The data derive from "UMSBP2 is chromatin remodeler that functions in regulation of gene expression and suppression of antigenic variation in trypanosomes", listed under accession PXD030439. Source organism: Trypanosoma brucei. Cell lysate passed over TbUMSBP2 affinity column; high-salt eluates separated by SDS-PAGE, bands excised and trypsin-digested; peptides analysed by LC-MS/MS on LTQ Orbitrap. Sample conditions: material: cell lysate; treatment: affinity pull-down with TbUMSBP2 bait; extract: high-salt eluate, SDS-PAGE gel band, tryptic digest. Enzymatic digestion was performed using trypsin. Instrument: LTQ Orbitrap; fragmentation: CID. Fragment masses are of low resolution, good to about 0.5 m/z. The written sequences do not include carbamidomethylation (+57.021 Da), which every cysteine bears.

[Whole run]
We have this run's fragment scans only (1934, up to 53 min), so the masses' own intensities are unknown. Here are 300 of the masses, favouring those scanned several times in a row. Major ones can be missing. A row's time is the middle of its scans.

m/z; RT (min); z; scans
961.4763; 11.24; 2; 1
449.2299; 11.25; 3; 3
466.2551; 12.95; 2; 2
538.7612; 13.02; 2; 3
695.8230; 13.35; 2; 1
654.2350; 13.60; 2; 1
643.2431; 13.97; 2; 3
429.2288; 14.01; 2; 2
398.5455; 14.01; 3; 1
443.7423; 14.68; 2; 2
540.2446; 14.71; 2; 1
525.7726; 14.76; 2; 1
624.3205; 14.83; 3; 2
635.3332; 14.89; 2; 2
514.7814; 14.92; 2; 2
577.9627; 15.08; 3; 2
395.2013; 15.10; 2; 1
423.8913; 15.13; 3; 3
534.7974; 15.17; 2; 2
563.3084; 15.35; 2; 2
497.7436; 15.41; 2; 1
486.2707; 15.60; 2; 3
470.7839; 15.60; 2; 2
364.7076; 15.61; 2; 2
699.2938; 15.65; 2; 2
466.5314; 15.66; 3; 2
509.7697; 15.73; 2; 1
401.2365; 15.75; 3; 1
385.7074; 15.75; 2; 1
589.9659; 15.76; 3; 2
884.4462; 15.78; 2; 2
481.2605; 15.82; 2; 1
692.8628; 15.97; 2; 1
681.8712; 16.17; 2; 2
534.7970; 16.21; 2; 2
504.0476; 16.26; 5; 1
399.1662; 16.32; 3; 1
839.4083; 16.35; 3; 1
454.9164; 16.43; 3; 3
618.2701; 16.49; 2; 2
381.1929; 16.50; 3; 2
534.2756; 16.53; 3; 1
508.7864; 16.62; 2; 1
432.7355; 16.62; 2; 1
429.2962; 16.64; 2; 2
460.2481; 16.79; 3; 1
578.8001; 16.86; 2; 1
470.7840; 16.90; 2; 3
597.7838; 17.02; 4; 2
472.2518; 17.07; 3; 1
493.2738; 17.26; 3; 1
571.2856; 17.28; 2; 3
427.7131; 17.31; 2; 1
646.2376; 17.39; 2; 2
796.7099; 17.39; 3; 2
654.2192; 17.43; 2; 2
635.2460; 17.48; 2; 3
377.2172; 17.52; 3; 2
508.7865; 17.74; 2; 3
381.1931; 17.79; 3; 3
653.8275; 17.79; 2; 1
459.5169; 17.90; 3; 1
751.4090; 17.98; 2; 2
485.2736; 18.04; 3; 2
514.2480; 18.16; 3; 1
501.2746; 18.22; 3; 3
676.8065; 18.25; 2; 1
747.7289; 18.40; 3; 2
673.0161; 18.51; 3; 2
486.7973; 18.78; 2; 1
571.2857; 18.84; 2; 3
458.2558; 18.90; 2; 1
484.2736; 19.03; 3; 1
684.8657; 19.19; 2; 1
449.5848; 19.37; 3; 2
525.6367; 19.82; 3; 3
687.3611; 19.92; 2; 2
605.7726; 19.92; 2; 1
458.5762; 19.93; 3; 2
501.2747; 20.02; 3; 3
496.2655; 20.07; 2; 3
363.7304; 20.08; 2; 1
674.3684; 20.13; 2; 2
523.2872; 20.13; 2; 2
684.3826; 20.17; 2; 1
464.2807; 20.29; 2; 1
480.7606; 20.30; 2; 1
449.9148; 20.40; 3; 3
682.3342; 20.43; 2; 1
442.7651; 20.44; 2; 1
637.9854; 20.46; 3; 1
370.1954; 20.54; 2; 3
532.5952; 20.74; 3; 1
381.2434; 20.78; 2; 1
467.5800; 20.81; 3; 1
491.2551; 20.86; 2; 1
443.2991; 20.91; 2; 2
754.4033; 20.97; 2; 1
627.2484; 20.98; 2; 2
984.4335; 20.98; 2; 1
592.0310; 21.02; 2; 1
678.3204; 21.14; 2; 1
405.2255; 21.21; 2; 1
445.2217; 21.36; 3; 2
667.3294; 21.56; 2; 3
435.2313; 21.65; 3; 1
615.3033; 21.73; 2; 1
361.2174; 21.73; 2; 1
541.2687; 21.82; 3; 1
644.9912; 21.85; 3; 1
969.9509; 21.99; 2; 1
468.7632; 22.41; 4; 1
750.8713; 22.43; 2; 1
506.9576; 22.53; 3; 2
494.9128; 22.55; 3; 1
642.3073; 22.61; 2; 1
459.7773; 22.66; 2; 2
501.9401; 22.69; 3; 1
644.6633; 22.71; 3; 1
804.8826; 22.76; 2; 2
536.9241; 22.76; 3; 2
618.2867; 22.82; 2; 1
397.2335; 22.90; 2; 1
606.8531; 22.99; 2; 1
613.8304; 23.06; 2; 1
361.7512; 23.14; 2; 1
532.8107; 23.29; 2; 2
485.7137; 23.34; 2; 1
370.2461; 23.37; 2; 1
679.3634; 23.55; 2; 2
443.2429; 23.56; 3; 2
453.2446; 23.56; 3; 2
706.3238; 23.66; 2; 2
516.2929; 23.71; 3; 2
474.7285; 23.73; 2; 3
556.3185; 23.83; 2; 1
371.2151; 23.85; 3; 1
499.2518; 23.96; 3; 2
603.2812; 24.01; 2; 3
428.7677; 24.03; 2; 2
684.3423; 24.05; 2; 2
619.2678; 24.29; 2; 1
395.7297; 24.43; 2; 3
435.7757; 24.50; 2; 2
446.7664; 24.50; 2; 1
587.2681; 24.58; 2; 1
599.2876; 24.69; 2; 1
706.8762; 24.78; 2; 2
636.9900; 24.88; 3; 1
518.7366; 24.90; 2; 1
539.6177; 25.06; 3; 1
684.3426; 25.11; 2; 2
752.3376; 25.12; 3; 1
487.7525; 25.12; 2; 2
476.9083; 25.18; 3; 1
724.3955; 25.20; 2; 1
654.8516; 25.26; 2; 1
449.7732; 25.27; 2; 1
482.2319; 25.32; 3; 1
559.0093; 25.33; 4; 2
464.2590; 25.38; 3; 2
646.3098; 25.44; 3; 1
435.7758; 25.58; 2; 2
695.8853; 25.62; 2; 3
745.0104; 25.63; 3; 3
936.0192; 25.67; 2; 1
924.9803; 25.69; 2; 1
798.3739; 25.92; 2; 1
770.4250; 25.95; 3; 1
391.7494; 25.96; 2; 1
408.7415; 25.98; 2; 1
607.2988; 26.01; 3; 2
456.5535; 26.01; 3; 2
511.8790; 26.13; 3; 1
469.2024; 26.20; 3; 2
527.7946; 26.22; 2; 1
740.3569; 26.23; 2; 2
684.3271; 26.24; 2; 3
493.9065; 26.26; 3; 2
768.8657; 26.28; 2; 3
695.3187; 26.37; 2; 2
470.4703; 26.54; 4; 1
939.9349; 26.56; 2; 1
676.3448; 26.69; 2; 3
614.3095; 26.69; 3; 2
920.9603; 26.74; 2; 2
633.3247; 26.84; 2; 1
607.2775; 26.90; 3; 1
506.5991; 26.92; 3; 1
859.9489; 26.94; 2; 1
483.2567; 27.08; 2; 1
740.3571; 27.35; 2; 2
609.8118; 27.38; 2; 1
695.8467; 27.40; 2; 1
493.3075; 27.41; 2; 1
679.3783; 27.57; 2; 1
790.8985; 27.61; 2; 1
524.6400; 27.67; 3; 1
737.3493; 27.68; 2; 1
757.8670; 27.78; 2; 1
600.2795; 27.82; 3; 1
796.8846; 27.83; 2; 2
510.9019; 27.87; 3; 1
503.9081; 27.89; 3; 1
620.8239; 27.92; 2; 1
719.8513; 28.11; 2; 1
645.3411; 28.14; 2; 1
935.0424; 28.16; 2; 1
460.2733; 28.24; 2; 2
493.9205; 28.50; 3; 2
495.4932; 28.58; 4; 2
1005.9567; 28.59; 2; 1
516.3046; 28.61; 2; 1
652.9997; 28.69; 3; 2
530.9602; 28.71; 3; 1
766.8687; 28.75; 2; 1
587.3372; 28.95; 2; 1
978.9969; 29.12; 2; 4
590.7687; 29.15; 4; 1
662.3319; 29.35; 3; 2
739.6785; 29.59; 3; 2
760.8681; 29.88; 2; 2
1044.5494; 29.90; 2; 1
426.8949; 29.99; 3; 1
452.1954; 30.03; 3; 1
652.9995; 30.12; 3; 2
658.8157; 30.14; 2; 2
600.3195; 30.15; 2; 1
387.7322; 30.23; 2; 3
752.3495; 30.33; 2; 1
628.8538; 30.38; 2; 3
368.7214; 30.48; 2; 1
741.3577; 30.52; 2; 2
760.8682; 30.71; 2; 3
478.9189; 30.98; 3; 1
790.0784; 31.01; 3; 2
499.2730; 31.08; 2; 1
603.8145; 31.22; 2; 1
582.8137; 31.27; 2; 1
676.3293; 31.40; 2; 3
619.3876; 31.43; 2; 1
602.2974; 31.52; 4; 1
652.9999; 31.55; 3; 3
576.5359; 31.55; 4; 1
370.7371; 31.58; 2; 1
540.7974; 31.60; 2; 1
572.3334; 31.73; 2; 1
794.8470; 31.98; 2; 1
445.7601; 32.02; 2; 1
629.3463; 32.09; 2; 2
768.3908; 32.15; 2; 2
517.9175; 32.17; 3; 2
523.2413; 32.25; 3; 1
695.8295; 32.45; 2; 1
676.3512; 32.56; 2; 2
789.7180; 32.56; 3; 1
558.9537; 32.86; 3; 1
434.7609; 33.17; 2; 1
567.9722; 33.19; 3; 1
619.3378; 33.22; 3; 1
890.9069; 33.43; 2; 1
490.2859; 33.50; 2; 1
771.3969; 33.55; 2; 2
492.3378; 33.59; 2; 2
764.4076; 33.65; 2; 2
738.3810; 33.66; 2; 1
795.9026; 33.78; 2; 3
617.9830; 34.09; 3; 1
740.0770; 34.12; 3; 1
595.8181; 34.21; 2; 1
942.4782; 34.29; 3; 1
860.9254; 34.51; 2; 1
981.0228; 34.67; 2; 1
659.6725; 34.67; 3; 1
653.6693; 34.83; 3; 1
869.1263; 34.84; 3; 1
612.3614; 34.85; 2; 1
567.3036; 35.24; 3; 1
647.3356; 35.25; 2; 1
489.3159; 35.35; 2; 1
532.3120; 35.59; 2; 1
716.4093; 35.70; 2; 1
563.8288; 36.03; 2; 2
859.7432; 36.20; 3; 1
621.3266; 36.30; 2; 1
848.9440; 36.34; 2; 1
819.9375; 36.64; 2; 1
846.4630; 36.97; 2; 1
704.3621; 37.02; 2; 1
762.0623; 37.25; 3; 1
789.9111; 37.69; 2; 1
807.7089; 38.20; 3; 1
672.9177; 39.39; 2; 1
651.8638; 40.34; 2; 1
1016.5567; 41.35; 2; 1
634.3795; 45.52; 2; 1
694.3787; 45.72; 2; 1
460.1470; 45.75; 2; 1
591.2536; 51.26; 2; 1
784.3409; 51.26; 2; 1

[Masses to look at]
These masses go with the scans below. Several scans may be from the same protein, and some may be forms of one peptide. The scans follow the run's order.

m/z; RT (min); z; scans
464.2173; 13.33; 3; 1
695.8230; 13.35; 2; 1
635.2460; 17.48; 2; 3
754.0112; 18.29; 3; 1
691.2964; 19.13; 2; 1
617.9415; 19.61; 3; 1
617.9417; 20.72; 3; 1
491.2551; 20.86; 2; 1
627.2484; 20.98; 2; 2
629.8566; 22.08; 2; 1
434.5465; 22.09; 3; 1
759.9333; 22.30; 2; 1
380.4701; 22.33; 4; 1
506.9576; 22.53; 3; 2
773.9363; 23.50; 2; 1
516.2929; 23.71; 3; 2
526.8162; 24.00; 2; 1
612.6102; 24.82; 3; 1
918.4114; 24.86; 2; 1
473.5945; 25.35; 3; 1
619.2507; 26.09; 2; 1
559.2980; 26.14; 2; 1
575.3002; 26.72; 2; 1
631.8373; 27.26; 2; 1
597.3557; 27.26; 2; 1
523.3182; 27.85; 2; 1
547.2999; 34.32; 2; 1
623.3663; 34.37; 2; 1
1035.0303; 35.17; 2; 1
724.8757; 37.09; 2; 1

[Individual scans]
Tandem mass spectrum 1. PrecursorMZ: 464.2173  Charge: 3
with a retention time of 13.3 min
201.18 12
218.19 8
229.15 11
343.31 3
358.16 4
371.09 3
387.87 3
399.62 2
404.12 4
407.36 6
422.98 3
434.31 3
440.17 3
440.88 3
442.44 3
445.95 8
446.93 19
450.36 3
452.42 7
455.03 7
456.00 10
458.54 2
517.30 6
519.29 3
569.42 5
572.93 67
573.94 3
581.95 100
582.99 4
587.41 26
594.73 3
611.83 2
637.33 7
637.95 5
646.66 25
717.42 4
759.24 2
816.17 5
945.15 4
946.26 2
Candidate peptides:
- VEEVKDGDDADAK, 0.99
Fragment annotation:
201.18  a2 or y2-NH3
218.19  y2
229.15  b2
358.16  b3
517.30  y10^2
519.29  y5
572.93  y11-H2O^2
581.95  y11^2
587.41  b11^2
646.66  y12^2

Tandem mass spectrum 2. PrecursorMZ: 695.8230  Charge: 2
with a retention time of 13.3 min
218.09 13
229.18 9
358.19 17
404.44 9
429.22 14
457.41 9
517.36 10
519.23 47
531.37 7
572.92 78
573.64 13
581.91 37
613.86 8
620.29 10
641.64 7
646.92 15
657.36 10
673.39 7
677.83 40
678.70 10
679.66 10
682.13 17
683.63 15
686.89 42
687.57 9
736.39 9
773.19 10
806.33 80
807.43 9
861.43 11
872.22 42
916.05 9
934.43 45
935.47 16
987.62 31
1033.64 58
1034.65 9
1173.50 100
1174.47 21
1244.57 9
The same neutral mass as scan 1, at another charge and at about the same time. The peaks in common include scan 1's b2, b3, y2, y5, y10^2 and y11^2.
Candidate peptides:
- VEEVKDGDDADAK, 0.99
Fragment annotation:
218.09  y2
229.18  b2
358.19  b3
429.22  a4
457.41  b4
517.36  y10^2
519.23  y5
572.92  y11-H2O^2
581.91  y11^2
613.86  b12-H2O^2
673.39  y7-H2O
686.89  parent-H2O^2
806.33  y8
807.43  y8 13C
934.43  y9
935.47  y9 13C
987.62  b9
1033.64  y10
1034.65  y10 13C
1173.50  b11
1174.47  b11 13C
1244.57  b12

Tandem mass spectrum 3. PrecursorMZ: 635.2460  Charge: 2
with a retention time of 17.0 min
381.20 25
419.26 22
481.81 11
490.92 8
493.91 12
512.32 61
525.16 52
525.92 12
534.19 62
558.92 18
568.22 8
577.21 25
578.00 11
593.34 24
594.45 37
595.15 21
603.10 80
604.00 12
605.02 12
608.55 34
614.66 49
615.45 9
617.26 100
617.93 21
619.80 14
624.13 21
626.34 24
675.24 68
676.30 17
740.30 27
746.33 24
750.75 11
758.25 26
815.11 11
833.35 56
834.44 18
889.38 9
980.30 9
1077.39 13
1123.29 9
Candidate peptides:
- DSSM[Oxidation]SAYMM[Oxidation]SK, 0.95
Fragment annotation:
381.20  y3
419.26  b4-H2O
481.81  y8-H2O^2
490.92  y8^2
512.32  y4
534.19  y9^2
577.21  b6-H2O
595.15  b6
626.34  parent-H2O^2
675.24  y5
676.30  y5 13C
740.30  b7-H2O
746.33  y6
758.25  b7
833.35  y7
834.44  y7 13C
889.38  b8
980.30  y8
1123.29  b10

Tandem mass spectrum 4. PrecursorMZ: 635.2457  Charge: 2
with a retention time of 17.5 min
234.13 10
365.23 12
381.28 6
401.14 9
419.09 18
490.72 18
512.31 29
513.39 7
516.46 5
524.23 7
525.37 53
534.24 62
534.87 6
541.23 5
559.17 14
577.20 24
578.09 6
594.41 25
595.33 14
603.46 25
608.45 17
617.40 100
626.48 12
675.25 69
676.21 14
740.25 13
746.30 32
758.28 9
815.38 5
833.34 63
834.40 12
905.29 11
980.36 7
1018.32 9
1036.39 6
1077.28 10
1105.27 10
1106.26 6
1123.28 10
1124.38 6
Same precursor as scan 3. A modification may sit on another residue here, which would move the fragments between the two sites. Shared peaks include scan 3's b10, y4, y5, y6, y7, y8, y8^2 and y9^2.
Candidate peptides:
- DSSM[Oxidation]SAYM[Oxidation]MSK, 0.90
- DSSM[Oxidation]SAYMM[Oxidation]SK, 0.05
Too few site-determining ions to place the modification firmly.
Fragment annotation (best match):
234.13  y2
365.23  y3
419.09  b4-H2O
490.72  y8^2
512.31  y4
513.39  y4 13C
524.23  b5
525.37  y9-H2O^2
534.24  y9^2
577.20  b6-H2O
578.09  b6-H2O 13C
626.48  parent-H2O^2
675.25  y5
676.21  y5 13C
740.25  b7-H2O
746.30  y6
758.28  b7
815.38  y7-H2O
833.34  y7
834.40  y7 13C
905.29  b8
980.36  y8
1018.32  b9-H2O
1036.39  b9
1105.27  b10-H2O
1106.26  b10-H2O 13C
1123.28  b10
1124.38  b10 13C

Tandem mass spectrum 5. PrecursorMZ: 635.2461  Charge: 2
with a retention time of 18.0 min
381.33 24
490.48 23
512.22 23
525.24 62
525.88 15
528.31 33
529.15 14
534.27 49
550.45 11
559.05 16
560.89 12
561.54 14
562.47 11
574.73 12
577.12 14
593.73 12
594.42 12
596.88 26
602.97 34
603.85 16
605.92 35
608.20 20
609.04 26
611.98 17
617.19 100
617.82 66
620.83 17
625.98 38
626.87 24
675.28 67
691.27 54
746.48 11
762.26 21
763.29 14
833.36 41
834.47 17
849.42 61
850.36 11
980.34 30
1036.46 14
Same precursor as scan 3. Shared peaks include that scan's y4, y5, y7, y8 and y9^2.
Candidate peptides:
- DSSM[Oxidation]SAYMM[Oxidation]SK, 0.60
- DSSM[Oxidation]SAYM[Oxidation]MSK, 0.20
- DSSMSAYM[Oxidation]M[Oxidation]SK, 0.15
Too few site-determining ions to place the modification firmly.
Fragment annotation (best match):
512.22  y4
534.27  y9^2
577.12  b6-H2O
625.98  parent-H2O^2
675.28  y5
833.36  y7
834.47  y7 13C
980.34  y8
1036.46  b9

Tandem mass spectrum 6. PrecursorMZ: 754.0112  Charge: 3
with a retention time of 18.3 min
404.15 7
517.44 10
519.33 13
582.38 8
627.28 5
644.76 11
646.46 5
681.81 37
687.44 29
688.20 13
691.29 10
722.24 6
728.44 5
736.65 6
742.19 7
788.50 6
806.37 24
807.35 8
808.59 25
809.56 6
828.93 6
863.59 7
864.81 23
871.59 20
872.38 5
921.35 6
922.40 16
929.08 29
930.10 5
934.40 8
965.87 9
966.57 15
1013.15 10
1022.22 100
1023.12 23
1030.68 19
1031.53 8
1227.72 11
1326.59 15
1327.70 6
Against scan 2, this peptide measures about 869.38 Da heavier. The peaks in common include scan 2's y5, y8, y9 and y10^2. Moved by the same mass: that scan's b3 to 1227.72 (b11 here), b4 to 1326.59 (b12 here).
Candidate peptides:
- AEEGEEPKVEEVKDGDDADAK, 0.99
Fragment annotation:
404.15  y4
517.44  y10^2
519.33  y5
627.28  b6-H2O
646.46  y12^2
681.81  b19^3
691.29  y7
742.19  b7
806.37  y8
807.35  y8 13C
808.59  y15^2
871.59  b16^2
929.08  b17^2
934.40  y9
965.87  y18^2
1013.15  b19-H2O^2
1022.22  b19^2
1030.68  y19^2
1227.72  b11
1326.59  b12
1327.70  b12 13C

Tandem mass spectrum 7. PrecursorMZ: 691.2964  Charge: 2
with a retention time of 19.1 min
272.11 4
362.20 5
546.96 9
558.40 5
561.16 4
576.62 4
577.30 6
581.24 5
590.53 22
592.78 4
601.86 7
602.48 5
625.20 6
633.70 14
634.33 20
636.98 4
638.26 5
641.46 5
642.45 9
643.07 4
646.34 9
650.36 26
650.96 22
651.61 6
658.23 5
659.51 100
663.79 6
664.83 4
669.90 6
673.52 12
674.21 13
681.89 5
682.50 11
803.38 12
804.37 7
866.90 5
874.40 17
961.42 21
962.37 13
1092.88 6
Candidate peptides:
- DSSMSAYMM[Oxidation]SKK, 0.50
- DSSMSAYM[Oxidation]MSKK, 0.45
Too few site-determining ions to place the modification firmly.
Fragment annotation (best match):
272.11  b3-H2O
362.20  y3
546.96  y9^2
561.16  b6-H2O
590.53  y10^2
633.70  y11^2
682.50  parent-H2O^2
803.38  y6
804.37  y6 13C
874.40  y7
961.42  y8
962.37  y8 13C

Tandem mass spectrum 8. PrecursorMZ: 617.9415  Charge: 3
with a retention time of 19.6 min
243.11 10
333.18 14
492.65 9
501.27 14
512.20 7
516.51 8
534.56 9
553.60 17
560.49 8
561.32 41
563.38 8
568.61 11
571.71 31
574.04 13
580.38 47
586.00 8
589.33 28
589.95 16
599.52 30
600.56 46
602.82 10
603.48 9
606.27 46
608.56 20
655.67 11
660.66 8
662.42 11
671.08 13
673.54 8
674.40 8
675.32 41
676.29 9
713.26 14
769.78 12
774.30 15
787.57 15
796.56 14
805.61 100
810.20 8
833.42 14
Candidate peptides:
- NQALRDSSM[Oxidation]SAYMM[Oxidation]SK, 0.50
- NQALRDSSM[Oxidation]SAYM[Oxidation]MSK, 0.50
Too few site-determining ions to place the modification firmly.
Fragment annotation (best match):
243.11  b2
501.27  b9-H2O^2
512.20  y4
534.56  y9^2
580.38  b11-H2O^2 or y15^3
589.33  b11^2
671.08  b12^2
675.32  y5
676.29  y5 13C
713.26  y12^2
769.78  y13^2
805.61  y14^2
810.20  b14^2
833.42  y7

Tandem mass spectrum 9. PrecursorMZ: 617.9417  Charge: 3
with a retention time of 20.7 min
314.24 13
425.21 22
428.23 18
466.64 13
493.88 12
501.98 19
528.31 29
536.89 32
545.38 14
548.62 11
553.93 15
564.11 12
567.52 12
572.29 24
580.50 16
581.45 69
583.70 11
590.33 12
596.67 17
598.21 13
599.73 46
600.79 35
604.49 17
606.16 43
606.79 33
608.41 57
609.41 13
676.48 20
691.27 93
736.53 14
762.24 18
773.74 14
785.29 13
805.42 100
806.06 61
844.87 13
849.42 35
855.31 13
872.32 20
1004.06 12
Candidate peptides:
- NQALRDSSMSAYM[Oxidation]M[Oxidation]SK, 0.99
Fragment annotation:
314.24  b3
425.21  y7^2
528.31  y4
536.89  b10-H2O^2
572.29  b11-H2O^2
581.45  b11^2
691.27  y5
736.53  b13^2
762.24  y6
785.29  b7
805.42  y14^2
849.42  y7
872.32  b8

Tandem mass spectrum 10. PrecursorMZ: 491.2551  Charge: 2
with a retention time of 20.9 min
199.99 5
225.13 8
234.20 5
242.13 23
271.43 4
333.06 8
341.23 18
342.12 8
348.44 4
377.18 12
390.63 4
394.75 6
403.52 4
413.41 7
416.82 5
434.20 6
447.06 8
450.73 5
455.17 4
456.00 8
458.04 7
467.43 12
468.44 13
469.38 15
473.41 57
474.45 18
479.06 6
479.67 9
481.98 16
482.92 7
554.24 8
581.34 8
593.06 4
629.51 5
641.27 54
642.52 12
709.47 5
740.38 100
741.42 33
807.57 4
Candidate peptides:
- LQVSSYER, 0.99
Fragment annotation:
225.13  b2-NH3
242.13  b2
341.23  b3
554.24  y4
641.27  y5
740.38  y6
741.42  y6 13C

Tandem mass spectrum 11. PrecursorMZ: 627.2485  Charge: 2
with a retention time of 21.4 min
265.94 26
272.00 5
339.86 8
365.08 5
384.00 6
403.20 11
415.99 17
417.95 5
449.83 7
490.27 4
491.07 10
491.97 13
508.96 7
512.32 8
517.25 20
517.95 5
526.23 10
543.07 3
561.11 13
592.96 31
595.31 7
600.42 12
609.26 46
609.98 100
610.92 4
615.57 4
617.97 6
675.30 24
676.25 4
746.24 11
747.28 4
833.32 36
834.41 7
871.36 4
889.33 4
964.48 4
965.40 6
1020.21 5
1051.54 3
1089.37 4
Against scan 4, this peptide measures about 15.99 Da lighter. The peaks in common include that scan's y3, y4, y5, y6 and y7. Shifted by that mass, divided by the ion's charge: that scan's b8 to 889.33, b9 to 1020.21, y8 to 964.48, y9^2 to 526.23.
Candidate peptides:
- DSSMSAYM[Oxidation]MSK, 0.98
Fragment annotation:
272.00  b3-H2O
365.08  y3
403.20  b4-H2O
490.27  b5-H2O
512.32  y4
517.25  y9-H2O^2
526.23  y9^2
561.11  b6-H2O
675.30  y5
676.25  y5 13C
746.24  y6
747.28  y6 13C
833.32  y7
834.41  y7 13C
871.36  b8-H2O
889.33  b8
964.48  y8
1020.21  b9
1051.54  y9
1089.37  b10-H2O

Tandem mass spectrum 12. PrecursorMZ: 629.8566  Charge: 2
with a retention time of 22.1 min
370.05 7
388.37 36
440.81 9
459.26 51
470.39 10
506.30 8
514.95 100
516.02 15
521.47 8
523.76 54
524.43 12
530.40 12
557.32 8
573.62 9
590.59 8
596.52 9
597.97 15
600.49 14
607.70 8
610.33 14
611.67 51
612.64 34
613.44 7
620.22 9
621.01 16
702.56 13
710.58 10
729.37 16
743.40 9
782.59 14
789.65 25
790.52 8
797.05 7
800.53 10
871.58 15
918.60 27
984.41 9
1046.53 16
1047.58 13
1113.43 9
Candidate peptides:
- LVQESATAALQK, 0.99
Fragment annotation:
388.37  y3
459.26  y4
470.39  b4
514.95  y10-H2O^2
523.76  y10^2
530.40  y5
557.32  b5
573.62  y11^2
610.33  b6-H2O
621.01  parent-H2O^2
702.56  y7
729.37  b7
782.59  b8-H2O
789.65  y8
790.52  y8 13C
800.53  b8
871.58  b9
918.60  y9
1046.53  y10
1047.58  y10 13C

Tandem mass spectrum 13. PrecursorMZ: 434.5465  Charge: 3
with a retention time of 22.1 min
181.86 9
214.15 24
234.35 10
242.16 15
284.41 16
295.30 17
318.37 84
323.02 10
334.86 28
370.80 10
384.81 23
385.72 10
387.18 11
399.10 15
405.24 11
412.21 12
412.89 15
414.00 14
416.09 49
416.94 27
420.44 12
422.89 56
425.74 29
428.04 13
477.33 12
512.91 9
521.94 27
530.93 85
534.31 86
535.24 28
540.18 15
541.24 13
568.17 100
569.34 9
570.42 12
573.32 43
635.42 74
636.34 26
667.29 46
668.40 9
Candidate peptides: unassigned

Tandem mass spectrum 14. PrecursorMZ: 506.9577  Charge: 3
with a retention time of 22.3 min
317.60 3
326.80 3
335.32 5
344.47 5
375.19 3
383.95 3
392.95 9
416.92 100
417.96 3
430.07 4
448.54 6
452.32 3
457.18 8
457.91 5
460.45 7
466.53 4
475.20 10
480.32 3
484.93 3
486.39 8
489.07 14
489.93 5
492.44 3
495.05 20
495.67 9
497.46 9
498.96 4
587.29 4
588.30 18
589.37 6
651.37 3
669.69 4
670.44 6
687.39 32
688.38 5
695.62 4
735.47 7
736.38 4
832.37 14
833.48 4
Candidate peptides:
- KKLETSPFIEQAK, 0.99
Fragment annotation:
392.95  b7^2
416.92  y7^2
475.20  y4
587.29  b10^2
588.30  y5
589.37  y5 13C
651.37  b11^2
687.39  b6
688.38  b6 13C
735.47  y6
736.38  y6 13C
832.37  y7
833.48  y7 13C

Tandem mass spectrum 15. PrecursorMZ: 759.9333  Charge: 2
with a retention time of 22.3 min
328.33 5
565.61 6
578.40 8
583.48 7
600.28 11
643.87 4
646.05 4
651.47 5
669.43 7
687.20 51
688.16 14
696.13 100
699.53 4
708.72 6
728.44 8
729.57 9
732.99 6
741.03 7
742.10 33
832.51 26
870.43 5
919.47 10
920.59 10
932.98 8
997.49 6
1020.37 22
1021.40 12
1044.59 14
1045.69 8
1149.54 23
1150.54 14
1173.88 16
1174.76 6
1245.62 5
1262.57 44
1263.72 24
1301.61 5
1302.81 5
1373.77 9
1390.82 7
Candidate peptides:
- KKLETSPFIEQAK, 0.99
Fragment annotation:
328.33  y3-H2O
583.48  b5-NH3
600.28  b5
651.47  b11^2
669.43  b6-H2O
687.20  b6 or b12^2
696.13  y12^2
832.51  y7
919.47  y8
1020.37  y9
1021.40  y9 13C
1044.59  b9
1045.69  b9 13C
1149.54  y10
1150.54  y10 13C
1173.88  b10
1174.76  b10 13C
1245.62  y11-NH3
1262.57  y11
1263.72  y11 13C
1301.61  b11
1373.77  y12-NH3
1390.82  y12

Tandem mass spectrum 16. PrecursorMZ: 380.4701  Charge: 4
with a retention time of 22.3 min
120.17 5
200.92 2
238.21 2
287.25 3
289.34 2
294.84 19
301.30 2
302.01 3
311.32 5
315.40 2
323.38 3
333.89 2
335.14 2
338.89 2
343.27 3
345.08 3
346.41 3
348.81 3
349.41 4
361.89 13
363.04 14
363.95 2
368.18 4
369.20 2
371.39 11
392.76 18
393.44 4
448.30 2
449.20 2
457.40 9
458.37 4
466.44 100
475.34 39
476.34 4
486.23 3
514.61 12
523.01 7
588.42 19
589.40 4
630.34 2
Same neutral mass as scan 14, in a different charge state and at about the same time. Shared peaks include scan 14's b7^2, y4 and y5.
Candidate peptides:
- KKLETSPFIEQAK, 0.99
Fragment annotation:
120.17  imm(F)
294.84  y5^2
346.41  y3
368.18  y6^2
392.76  b7^2
457.40  y4-H2O or b8-H2O^2
466.44  b8^2
475.34  y4
476.34  y4 13C
523.01  b9^2
588.42  y5
589.40  y5 13C

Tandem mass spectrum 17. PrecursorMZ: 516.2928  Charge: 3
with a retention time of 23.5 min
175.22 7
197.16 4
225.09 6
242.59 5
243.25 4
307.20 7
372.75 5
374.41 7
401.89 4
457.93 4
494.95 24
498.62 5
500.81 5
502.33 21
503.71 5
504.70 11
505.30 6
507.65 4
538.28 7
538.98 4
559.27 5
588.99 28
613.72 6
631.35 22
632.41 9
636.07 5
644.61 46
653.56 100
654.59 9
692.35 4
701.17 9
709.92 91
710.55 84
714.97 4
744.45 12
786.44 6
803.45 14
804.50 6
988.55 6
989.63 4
Candidate peptides:
- KLETSPFIEQAKR, 0.99
Fragment annotation:
175.22  y1
225.09  b2-NH3
372.75  y6^2
374.41  y3
494.95  y8^2
502.33  y4
538.28  y9^2
559.27  b5
588.99  y10^2
631.35  y5
632.41  y5 13C
644.61  y11-H2O^2
653.56  y11^2
701.17  y12-H2O^2
709.92  y12^2
744.45  y6
786.44  b7-NH3
803.45  b7
804.50  b7 13C
988.55  y8
989.63  y8 13C

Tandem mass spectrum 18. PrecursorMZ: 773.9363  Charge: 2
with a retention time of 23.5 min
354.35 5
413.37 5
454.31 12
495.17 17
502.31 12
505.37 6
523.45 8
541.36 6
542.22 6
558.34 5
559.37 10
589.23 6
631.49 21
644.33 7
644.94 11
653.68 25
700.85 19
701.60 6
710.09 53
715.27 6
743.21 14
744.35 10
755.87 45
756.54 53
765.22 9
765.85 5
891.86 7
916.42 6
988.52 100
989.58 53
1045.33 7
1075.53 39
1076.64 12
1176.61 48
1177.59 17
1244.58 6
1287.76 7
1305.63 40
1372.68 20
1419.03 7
The same neutral mass as scan 17, at another charge and at about the same time. Shared peaks include that scan's b5, y4, y5, y8, y8^2, y11^2 and y12^2.
Candidate peptides:
- KLETSPFIEQAKR, 0.99
Fragment annotation:
354.35  b3-NH3
454.31  b4-H2O
495.17  y8^2
502.31  y4
523.45  b9^2
541.36  b5-H2O
559.37  b5
631.49  y5
644.33  y11-H2O^2
653.68  y11^2
700.85  y12-H2O^2
710.09  y12^2
765.22  parent-H2O^2
916.42  b8
988.52  y8
989.58  y8 13C
1075.53  y9
1076.64  y9 13C
1176.61  y10
1177.59  y10 13C
1244.58  b11
1287.76  y11-H2O
1305.63  y11
1372.68  b12

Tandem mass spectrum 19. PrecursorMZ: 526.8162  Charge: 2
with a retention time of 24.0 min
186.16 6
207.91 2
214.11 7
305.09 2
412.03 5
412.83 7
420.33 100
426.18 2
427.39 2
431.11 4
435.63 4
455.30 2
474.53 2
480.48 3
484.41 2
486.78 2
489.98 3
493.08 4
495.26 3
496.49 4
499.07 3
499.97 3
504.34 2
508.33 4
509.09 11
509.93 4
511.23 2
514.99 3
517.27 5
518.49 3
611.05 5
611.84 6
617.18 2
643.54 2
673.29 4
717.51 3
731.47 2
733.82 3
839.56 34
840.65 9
Candidate peptides:
- NVPVLVQQR, 0.75
Fragment annotation:
186.16  a2
214.11  b2
420.33  y7^2
431.11  y3
839.56  y7
840.65  y7 13C

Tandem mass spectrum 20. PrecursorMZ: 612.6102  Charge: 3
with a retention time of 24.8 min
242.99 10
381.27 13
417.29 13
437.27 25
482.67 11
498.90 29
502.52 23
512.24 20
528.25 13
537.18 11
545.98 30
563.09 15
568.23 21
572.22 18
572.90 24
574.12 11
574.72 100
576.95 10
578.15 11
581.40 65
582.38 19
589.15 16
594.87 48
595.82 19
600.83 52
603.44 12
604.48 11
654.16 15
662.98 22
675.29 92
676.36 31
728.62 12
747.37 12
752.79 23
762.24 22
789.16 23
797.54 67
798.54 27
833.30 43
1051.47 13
Against scan 9, the neutral mass is about 15.99 Da lighter. Recurring here: that scan's b11^2. Moved by the same mass, divided by the ion's charge: scan 9's b13^2 to 728.62, y4 to 512.24, y5 to 675.29, y7 to 833.30, y7^2 to 417.29.
Candidate peptides:
- NQALRDSSMSAYMM[Oxidation]SK, 0.85
- NQALRDSSMSAYM[Oxidation]MSK, 0.10
Too few site-determining ions to place the modification firmly.
Fragment annotation (best match):
242.99  b2
381.27  y3
417.29  y7^2
482.67  y8^2
512.24  y4
545.98  b10^2
572.22  b11-H2O^2
574.72  y15^3
581.40  b11^2
662.98  b12^2
675.29  y5
676.36  y5 13C
728.62  b13^2
762.24  y13^2
797.54  y14^2
833.30  y7
1051.47  y9

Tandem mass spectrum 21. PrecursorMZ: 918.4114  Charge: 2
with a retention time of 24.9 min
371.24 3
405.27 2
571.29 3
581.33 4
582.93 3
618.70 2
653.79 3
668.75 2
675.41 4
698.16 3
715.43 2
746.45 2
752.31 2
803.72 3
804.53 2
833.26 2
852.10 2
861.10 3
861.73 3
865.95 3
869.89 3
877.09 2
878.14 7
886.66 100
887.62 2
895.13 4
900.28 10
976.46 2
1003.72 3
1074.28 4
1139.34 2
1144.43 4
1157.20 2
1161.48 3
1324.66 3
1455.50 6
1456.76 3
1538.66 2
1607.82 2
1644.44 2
The same neutral mass as scan 20, at another charge and at about the same time. Recurring here: scan 20's b11^2, y5 and y7.
Candidate peptides:
- NQALRDSSMSAYMM[Oxidation]SK, 0.80
- NQALRDSSMSAYM[Oxidation]MSK, 0.15
Too few site-determining ions to place the modification firmly.
Fragment annotation (best match):
581.33  b11^2
675.41  y5
698.16  b6
746.45  y6
833.26  y7
1144.43  b11-NH3
1161.48  b11
1324.66  b12
1455.50  b13

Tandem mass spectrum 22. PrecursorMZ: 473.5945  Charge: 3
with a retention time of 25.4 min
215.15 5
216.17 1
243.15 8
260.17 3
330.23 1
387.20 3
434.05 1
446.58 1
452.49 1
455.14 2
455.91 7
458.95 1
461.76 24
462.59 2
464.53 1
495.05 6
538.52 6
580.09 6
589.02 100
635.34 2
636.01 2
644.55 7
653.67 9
Relative to scan 17, this peptide measures about 128.09 Da lighter. Recurring here: scan 17's y8^2, y9^2, y10^2 and y11^2.
Candidate peptides:
- LETSPFIEQAKR, 0.90
Fragment annotation:
215.15  a2
243.15  b2
495.05  y8^2
538.52  y9^2
589.02  y10^2
653.67  y11^2

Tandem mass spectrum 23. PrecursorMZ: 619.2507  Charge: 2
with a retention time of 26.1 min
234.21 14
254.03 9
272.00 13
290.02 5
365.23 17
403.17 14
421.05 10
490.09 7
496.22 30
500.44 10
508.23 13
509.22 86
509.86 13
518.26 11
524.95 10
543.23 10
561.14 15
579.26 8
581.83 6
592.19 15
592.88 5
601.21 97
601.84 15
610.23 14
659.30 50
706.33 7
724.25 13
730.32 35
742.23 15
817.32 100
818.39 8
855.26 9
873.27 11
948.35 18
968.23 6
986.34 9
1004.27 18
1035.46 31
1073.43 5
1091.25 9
Compared with scan 11, this peptide measures about 16.00 Da lighter. Shared peaks include that scan's y3. Moved by the same mass: that scan's b8 to 873.27, b9 to 1004.27, y4 to 496.22, y5 to 659.30, y6 to 730.32.
Candidate peptides:
- DSSMSAYMMSK, 0.99
Fragment annotation:
234.21  y2
272.00  b3-H2O
290.02  b3
365.23  y3
403.17  b4-H2O
421.05  b4
490.09  b5-H2O
496.22  y4
508.23  b5
509.22  y9-H2O^2
518.26  y9^2
561.14  b6-H2O
579.26  b6
610.23  parent-H2O^2
659.30  y5
724.25  b7-H2O
730.32  y6
742.23  b7
817.32  y7
818.39  y7 13C
855.26  b8-H2O
873.27  b8
948.35  y8
986.34  b9-H2O
1004.27  b9
1035.46  y9
1073.43  b10-H2O
1091.25  b10

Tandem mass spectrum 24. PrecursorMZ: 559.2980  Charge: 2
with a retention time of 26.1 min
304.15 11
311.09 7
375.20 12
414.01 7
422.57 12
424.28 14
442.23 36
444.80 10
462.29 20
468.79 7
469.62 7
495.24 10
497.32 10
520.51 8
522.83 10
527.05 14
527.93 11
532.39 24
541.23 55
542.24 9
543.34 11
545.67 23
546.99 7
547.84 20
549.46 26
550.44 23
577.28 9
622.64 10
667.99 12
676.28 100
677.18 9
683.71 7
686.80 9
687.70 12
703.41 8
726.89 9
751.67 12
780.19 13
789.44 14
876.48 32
Candidate peptides:
- GAISLVDSAER, 0.99
Fragment annotation:
304.15  y2
311.09  b4-H2O
375.20  y3
424.28  b5-H2O
442.23  b5
462.29  y4
495.24  y9^2
541.23  b6
542.24  b6 13C
577.28  y5
676.28  y6
677.18  y6 13C
789.44  y7
876.48  y8

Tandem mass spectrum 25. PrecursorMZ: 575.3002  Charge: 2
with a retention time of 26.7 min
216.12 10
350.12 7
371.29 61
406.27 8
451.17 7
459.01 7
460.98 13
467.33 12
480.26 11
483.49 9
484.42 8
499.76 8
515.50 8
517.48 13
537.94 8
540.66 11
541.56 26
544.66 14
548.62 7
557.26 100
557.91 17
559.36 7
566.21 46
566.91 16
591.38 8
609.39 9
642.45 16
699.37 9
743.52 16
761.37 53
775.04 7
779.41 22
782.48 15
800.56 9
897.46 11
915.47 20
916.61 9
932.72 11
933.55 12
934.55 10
Candidate peptides:
- SFDTGTGLPVR, 0.99
Fragment annotation:
350.12  b3
371.29  y3
451.17  b4
467.33  y4-NH3
480.26  a5
484.42  y4
566.21  parent-H2O^2
591.38  b6-H2O
609.39  b6
642.45  y6
699.37  y7
761.37  b8-H2O
779.41  b8
782.48  y8-H2O
800.56  y8
915.47  y9
916.61  y9 13C

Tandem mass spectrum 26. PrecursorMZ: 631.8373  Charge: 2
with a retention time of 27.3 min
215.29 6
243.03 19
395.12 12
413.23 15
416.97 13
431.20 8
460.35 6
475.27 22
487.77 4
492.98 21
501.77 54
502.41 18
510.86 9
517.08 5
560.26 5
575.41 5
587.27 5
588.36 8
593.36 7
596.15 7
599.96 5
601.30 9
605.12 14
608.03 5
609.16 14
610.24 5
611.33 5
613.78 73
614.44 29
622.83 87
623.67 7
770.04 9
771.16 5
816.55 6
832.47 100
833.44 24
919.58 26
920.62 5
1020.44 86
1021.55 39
Against scan 22, the neutral mass is about 156.10 Da lighter. The peaks in common include scan 22's b2. Shifted by that mass, divided by the ion's charge: that scan's y8^2 to 416.97 (y7^2 here), y9^2 to 460.35 (y8^2 here), y10^2 to 510.86 (y9^2 here), y11^2 to 575.41 (y10^2 here).
Candidate peptides:
- LETSPFIEQAK, 0.99
Fragment annotation:
215.29  a2
243.03  b2
413.23  b4-H2O
416.97  y7^2
431.20  b4
460.35  y8^2
475.27  y4
501.77  y9-H2O^2
510.86  y9^2
575.41  y10^2
588.36  y5
622.83  parent-H2O^2
832.47  y7
833.44  y7 13C
919.58  y8
920.62  y8 13C
1020.44  y9
1021.55  y9 13C

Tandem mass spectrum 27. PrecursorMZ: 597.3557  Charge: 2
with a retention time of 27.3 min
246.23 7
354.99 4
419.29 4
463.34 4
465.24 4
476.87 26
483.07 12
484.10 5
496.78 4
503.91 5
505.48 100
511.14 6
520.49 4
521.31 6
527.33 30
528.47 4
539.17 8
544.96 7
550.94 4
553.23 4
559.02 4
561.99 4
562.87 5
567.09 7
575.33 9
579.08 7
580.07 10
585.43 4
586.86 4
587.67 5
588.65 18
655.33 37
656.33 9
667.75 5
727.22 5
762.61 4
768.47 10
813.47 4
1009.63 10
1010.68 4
Candidate peptides:
- AIGPSIQPALAR, 0.99
Fragment annotation:
246.23  y2
476.87  y9^2
505.48  y10^2
521.31  b6-H2O
527.33  y5
528.47  y5 13C
539.17  b6
561.99  y11^2
588.65  parent-H2O^2
655.33  y6
656.33  y6 13C
768.47  y7
1009.63  y10
1010.68  y10 13C

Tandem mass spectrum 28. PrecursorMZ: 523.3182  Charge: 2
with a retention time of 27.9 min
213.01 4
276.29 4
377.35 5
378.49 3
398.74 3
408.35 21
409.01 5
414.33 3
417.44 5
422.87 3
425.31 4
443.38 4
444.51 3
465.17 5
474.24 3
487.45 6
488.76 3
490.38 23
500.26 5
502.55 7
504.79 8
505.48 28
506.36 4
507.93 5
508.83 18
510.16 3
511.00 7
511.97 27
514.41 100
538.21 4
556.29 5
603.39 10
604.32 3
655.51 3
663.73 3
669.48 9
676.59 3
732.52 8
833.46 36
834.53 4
Candidate peptides:
- VLTEIITTR, 0.99
Fragment annotation:
276.29  y2
377.35  y3
408.35  y7-H2O^2
425.31  b4-H2O
443.38  b4
490.38  y4
514.41  parent-H2O^2
556.29  b5
603.39  y5
604.32  y5 13C
669.48  b6
732.52  y6
833.46  y7
834.53  y7 13C

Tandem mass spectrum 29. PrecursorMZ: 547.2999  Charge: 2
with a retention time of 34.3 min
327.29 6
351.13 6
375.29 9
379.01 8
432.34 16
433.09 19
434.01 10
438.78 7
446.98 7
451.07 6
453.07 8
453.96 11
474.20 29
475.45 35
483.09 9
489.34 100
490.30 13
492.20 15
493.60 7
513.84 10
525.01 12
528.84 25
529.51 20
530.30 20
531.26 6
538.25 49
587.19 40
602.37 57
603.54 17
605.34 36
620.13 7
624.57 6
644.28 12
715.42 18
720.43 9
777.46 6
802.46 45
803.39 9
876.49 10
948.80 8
Candidate peptides:
- SGFSLLGDVAK, 0.99
Fragment annotation:
351.13  a4
432.34  y4
474.20  b5-H2O
475.45  y9^2
489.34  y5
490.30  y5 13C
492.20  b5
538.25  parent-H2O^2
602.37  y6
603.54  y6 13C
605.34  b6
644.28  b7-H2O
715.42  y7
777.46  b8
802.46  y8
803.39  y8 13C
876.49  b9

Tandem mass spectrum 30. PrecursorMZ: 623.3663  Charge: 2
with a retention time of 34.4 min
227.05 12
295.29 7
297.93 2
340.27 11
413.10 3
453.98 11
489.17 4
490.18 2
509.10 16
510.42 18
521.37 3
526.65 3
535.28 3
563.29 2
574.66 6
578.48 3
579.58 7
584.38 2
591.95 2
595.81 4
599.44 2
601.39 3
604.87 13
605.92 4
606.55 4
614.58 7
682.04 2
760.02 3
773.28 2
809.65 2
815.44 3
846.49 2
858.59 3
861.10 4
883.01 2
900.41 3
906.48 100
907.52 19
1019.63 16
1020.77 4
Candidate peptides:
- LLIPAYAISER, 0.90
Fragment annotation:
227.05  b2
340.27  b3
453.98  y8^2
510.42  y9^2
614.58  parent-H2O^2
906.48  y8
907.52  y8 13C
1019.63  y9
1020.77  y9 13C

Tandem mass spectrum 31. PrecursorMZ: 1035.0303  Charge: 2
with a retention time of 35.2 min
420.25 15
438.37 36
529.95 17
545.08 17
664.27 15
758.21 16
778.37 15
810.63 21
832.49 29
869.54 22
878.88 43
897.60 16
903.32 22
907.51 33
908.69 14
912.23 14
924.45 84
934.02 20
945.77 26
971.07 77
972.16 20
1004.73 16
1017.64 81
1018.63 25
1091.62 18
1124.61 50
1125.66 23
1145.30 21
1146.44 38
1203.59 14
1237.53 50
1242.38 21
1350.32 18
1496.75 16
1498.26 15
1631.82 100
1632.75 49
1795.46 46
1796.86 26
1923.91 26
Candidate peptides:
- ALELFEELAENKEDYKK, 0.90
Fragment annotation:
420.25  y3-H2O
438.37  y3
664.27  y5-H2O
810.63  y6
832.49  b7
869.54  y14-H2O^2
878.88  y14^2
907.51  y7-NH3
908.69  y7-NH3 13C
924.45  y7
934.02  y15-H2O^2
945.77  b8
1124.61  y9
1125.66  y9 13C
1237.53  y10
1631.82  b14
1632.75  b14 13C

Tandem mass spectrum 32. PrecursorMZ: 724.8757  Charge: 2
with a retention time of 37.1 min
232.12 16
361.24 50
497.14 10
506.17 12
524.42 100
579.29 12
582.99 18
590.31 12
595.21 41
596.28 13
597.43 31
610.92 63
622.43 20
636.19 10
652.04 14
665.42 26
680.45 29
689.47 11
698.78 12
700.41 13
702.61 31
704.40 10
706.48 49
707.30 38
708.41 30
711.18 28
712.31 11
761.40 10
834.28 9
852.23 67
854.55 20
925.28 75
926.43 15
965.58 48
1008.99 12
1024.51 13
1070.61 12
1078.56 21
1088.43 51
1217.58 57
Candidate peptides:
- GAIELLQEAYEGR, 0.99
Fragment annotation:
232.12  y2
361.24  y3
506.17  y4-H2O
524.42  y4
579.29  b6-H2O
595.21  y5
596.28  y5 13C
597.43  b6
652.04  y11-H2O^2
834.28  y7-H2O
852.23  y7
854.55  b8
925.28  b9
926.43  b9 13C
965.58  y8
1070.61  b10-H2O
1078.56  y9
1088.43  b10
1217.58  b11

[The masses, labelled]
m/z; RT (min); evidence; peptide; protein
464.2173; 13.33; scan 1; VEEVKDGDDADAK; a variant or close relative of HSP83
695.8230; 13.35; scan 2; VEEVKDGDDADAK; a variant or close relative of HSP83
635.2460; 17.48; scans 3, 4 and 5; DSSM[Oxidation]SAYMM[Oxidation]SK; a variant or close relative of HSP83
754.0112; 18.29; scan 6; AEEGEEPKVEEVKDGDDADAK; a variant or close relative of HSP83
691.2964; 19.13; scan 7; DSSMSAYMM[Oxidation]SKK (site uncertain); a variant or close relative of HSP83
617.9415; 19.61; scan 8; NQALRDSSM[Oxidation]SAYMM[Oxidation]SK (site uncertain); a variant or close relative of HSP83
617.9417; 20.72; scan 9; NQALRDSSMSAYM[Oxidation]M[Oxidation]SK; a variant or close relative of HSP83
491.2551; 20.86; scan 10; LQVSSYER; Tb07.8P12.880
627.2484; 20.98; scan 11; DSSMSAYM[Oxidation]MSK; a variant or close relative of HSP83
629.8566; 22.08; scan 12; LVQESATAALQK; Importin 1 (Q38D75)
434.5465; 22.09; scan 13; unknown; -
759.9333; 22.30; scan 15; KKLETSPFIEQAK; a variant or close relative of HSP83
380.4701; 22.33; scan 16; KKLETSPFIEQAK; a variant or close relative of HSP83
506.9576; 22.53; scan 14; KKLETSPFIEQAK; a variant or close relative of HSP83
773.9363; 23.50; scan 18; KLETSPFIEQAKR; a variant or close relative of HSP83
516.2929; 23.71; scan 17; KLETSPFIEQAKR; a variant or close relative of HSP83
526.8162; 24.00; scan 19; NVPVLVQQR (uncertain); Importin 1 (Q38D75), if the peptide is right
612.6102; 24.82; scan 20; NQALRDSSMSAYMM[Oxidation]SK (site uncertain); a variant or close relative of HSP83
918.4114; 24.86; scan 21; NQALRDSSMSAYMM[Oxidation]SK (site uncertain); a variant or close relative of HSP83
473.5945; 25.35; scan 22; LETSPFIEQAKR; a variant or close relative of HSP83
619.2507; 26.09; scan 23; DSSMSAYMMSK; a variant or close relative of HSP83
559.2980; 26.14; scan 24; GAISLVDSAER; 36E18.25
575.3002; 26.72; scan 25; SFDTGTGLPVR; 36E18.25
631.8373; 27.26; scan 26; LETSPFIEQAK; a variant or close relative of HSP83
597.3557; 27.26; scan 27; AIGPSIQPALAR; Importin 1 (Q38D75)
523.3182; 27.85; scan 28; VLTEIITTR; Importin 1 (Q38D75)
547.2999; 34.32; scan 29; SGFSLLGDVAK; Importin 1 (Q38D75)
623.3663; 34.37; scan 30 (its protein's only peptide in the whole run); LLIPAYAISER; Tb03.48K5.700 (rests on one peptide)
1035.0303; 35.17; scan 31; ALELFEELAENKEDYKK; a variant or close relative of HSP83
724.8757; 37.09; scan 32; GAIELLQEAYEGR; Tb07.8P12.880

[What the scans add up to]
- Scans 1, 2, 3, 4, 5, 6, 7, 8, 9, 11, 14, 15, 16, 17, 18, 20, 21, 22, 23, 26 and 31: 10 peptides of Heat shock protein 83 (HSP83, P12861) or of its close relatives.
- Scans 10 and 32: 2 peptides of Guanine nucleotide-binding protein-like 1 (Tb07.8P12.880, Q57TZ6). These scans cover residues 208-215 and 633-645 of its 682 residues.
- Scans 12, 27, 28 and 29: 4 peptides of Importin 1 (Tb09.211.4360, Q38D75). These scans cover residues 152-160, 525-536, 628-639 and 719-729 of its 939 residues. Scan 19 may belong here too.
- Scans 24 and 25: 2 peptides of Coatomer subunit beta' (36E18.25, Q586P1). These scans cover residues 50-60 and 421-431 of its 851 residues.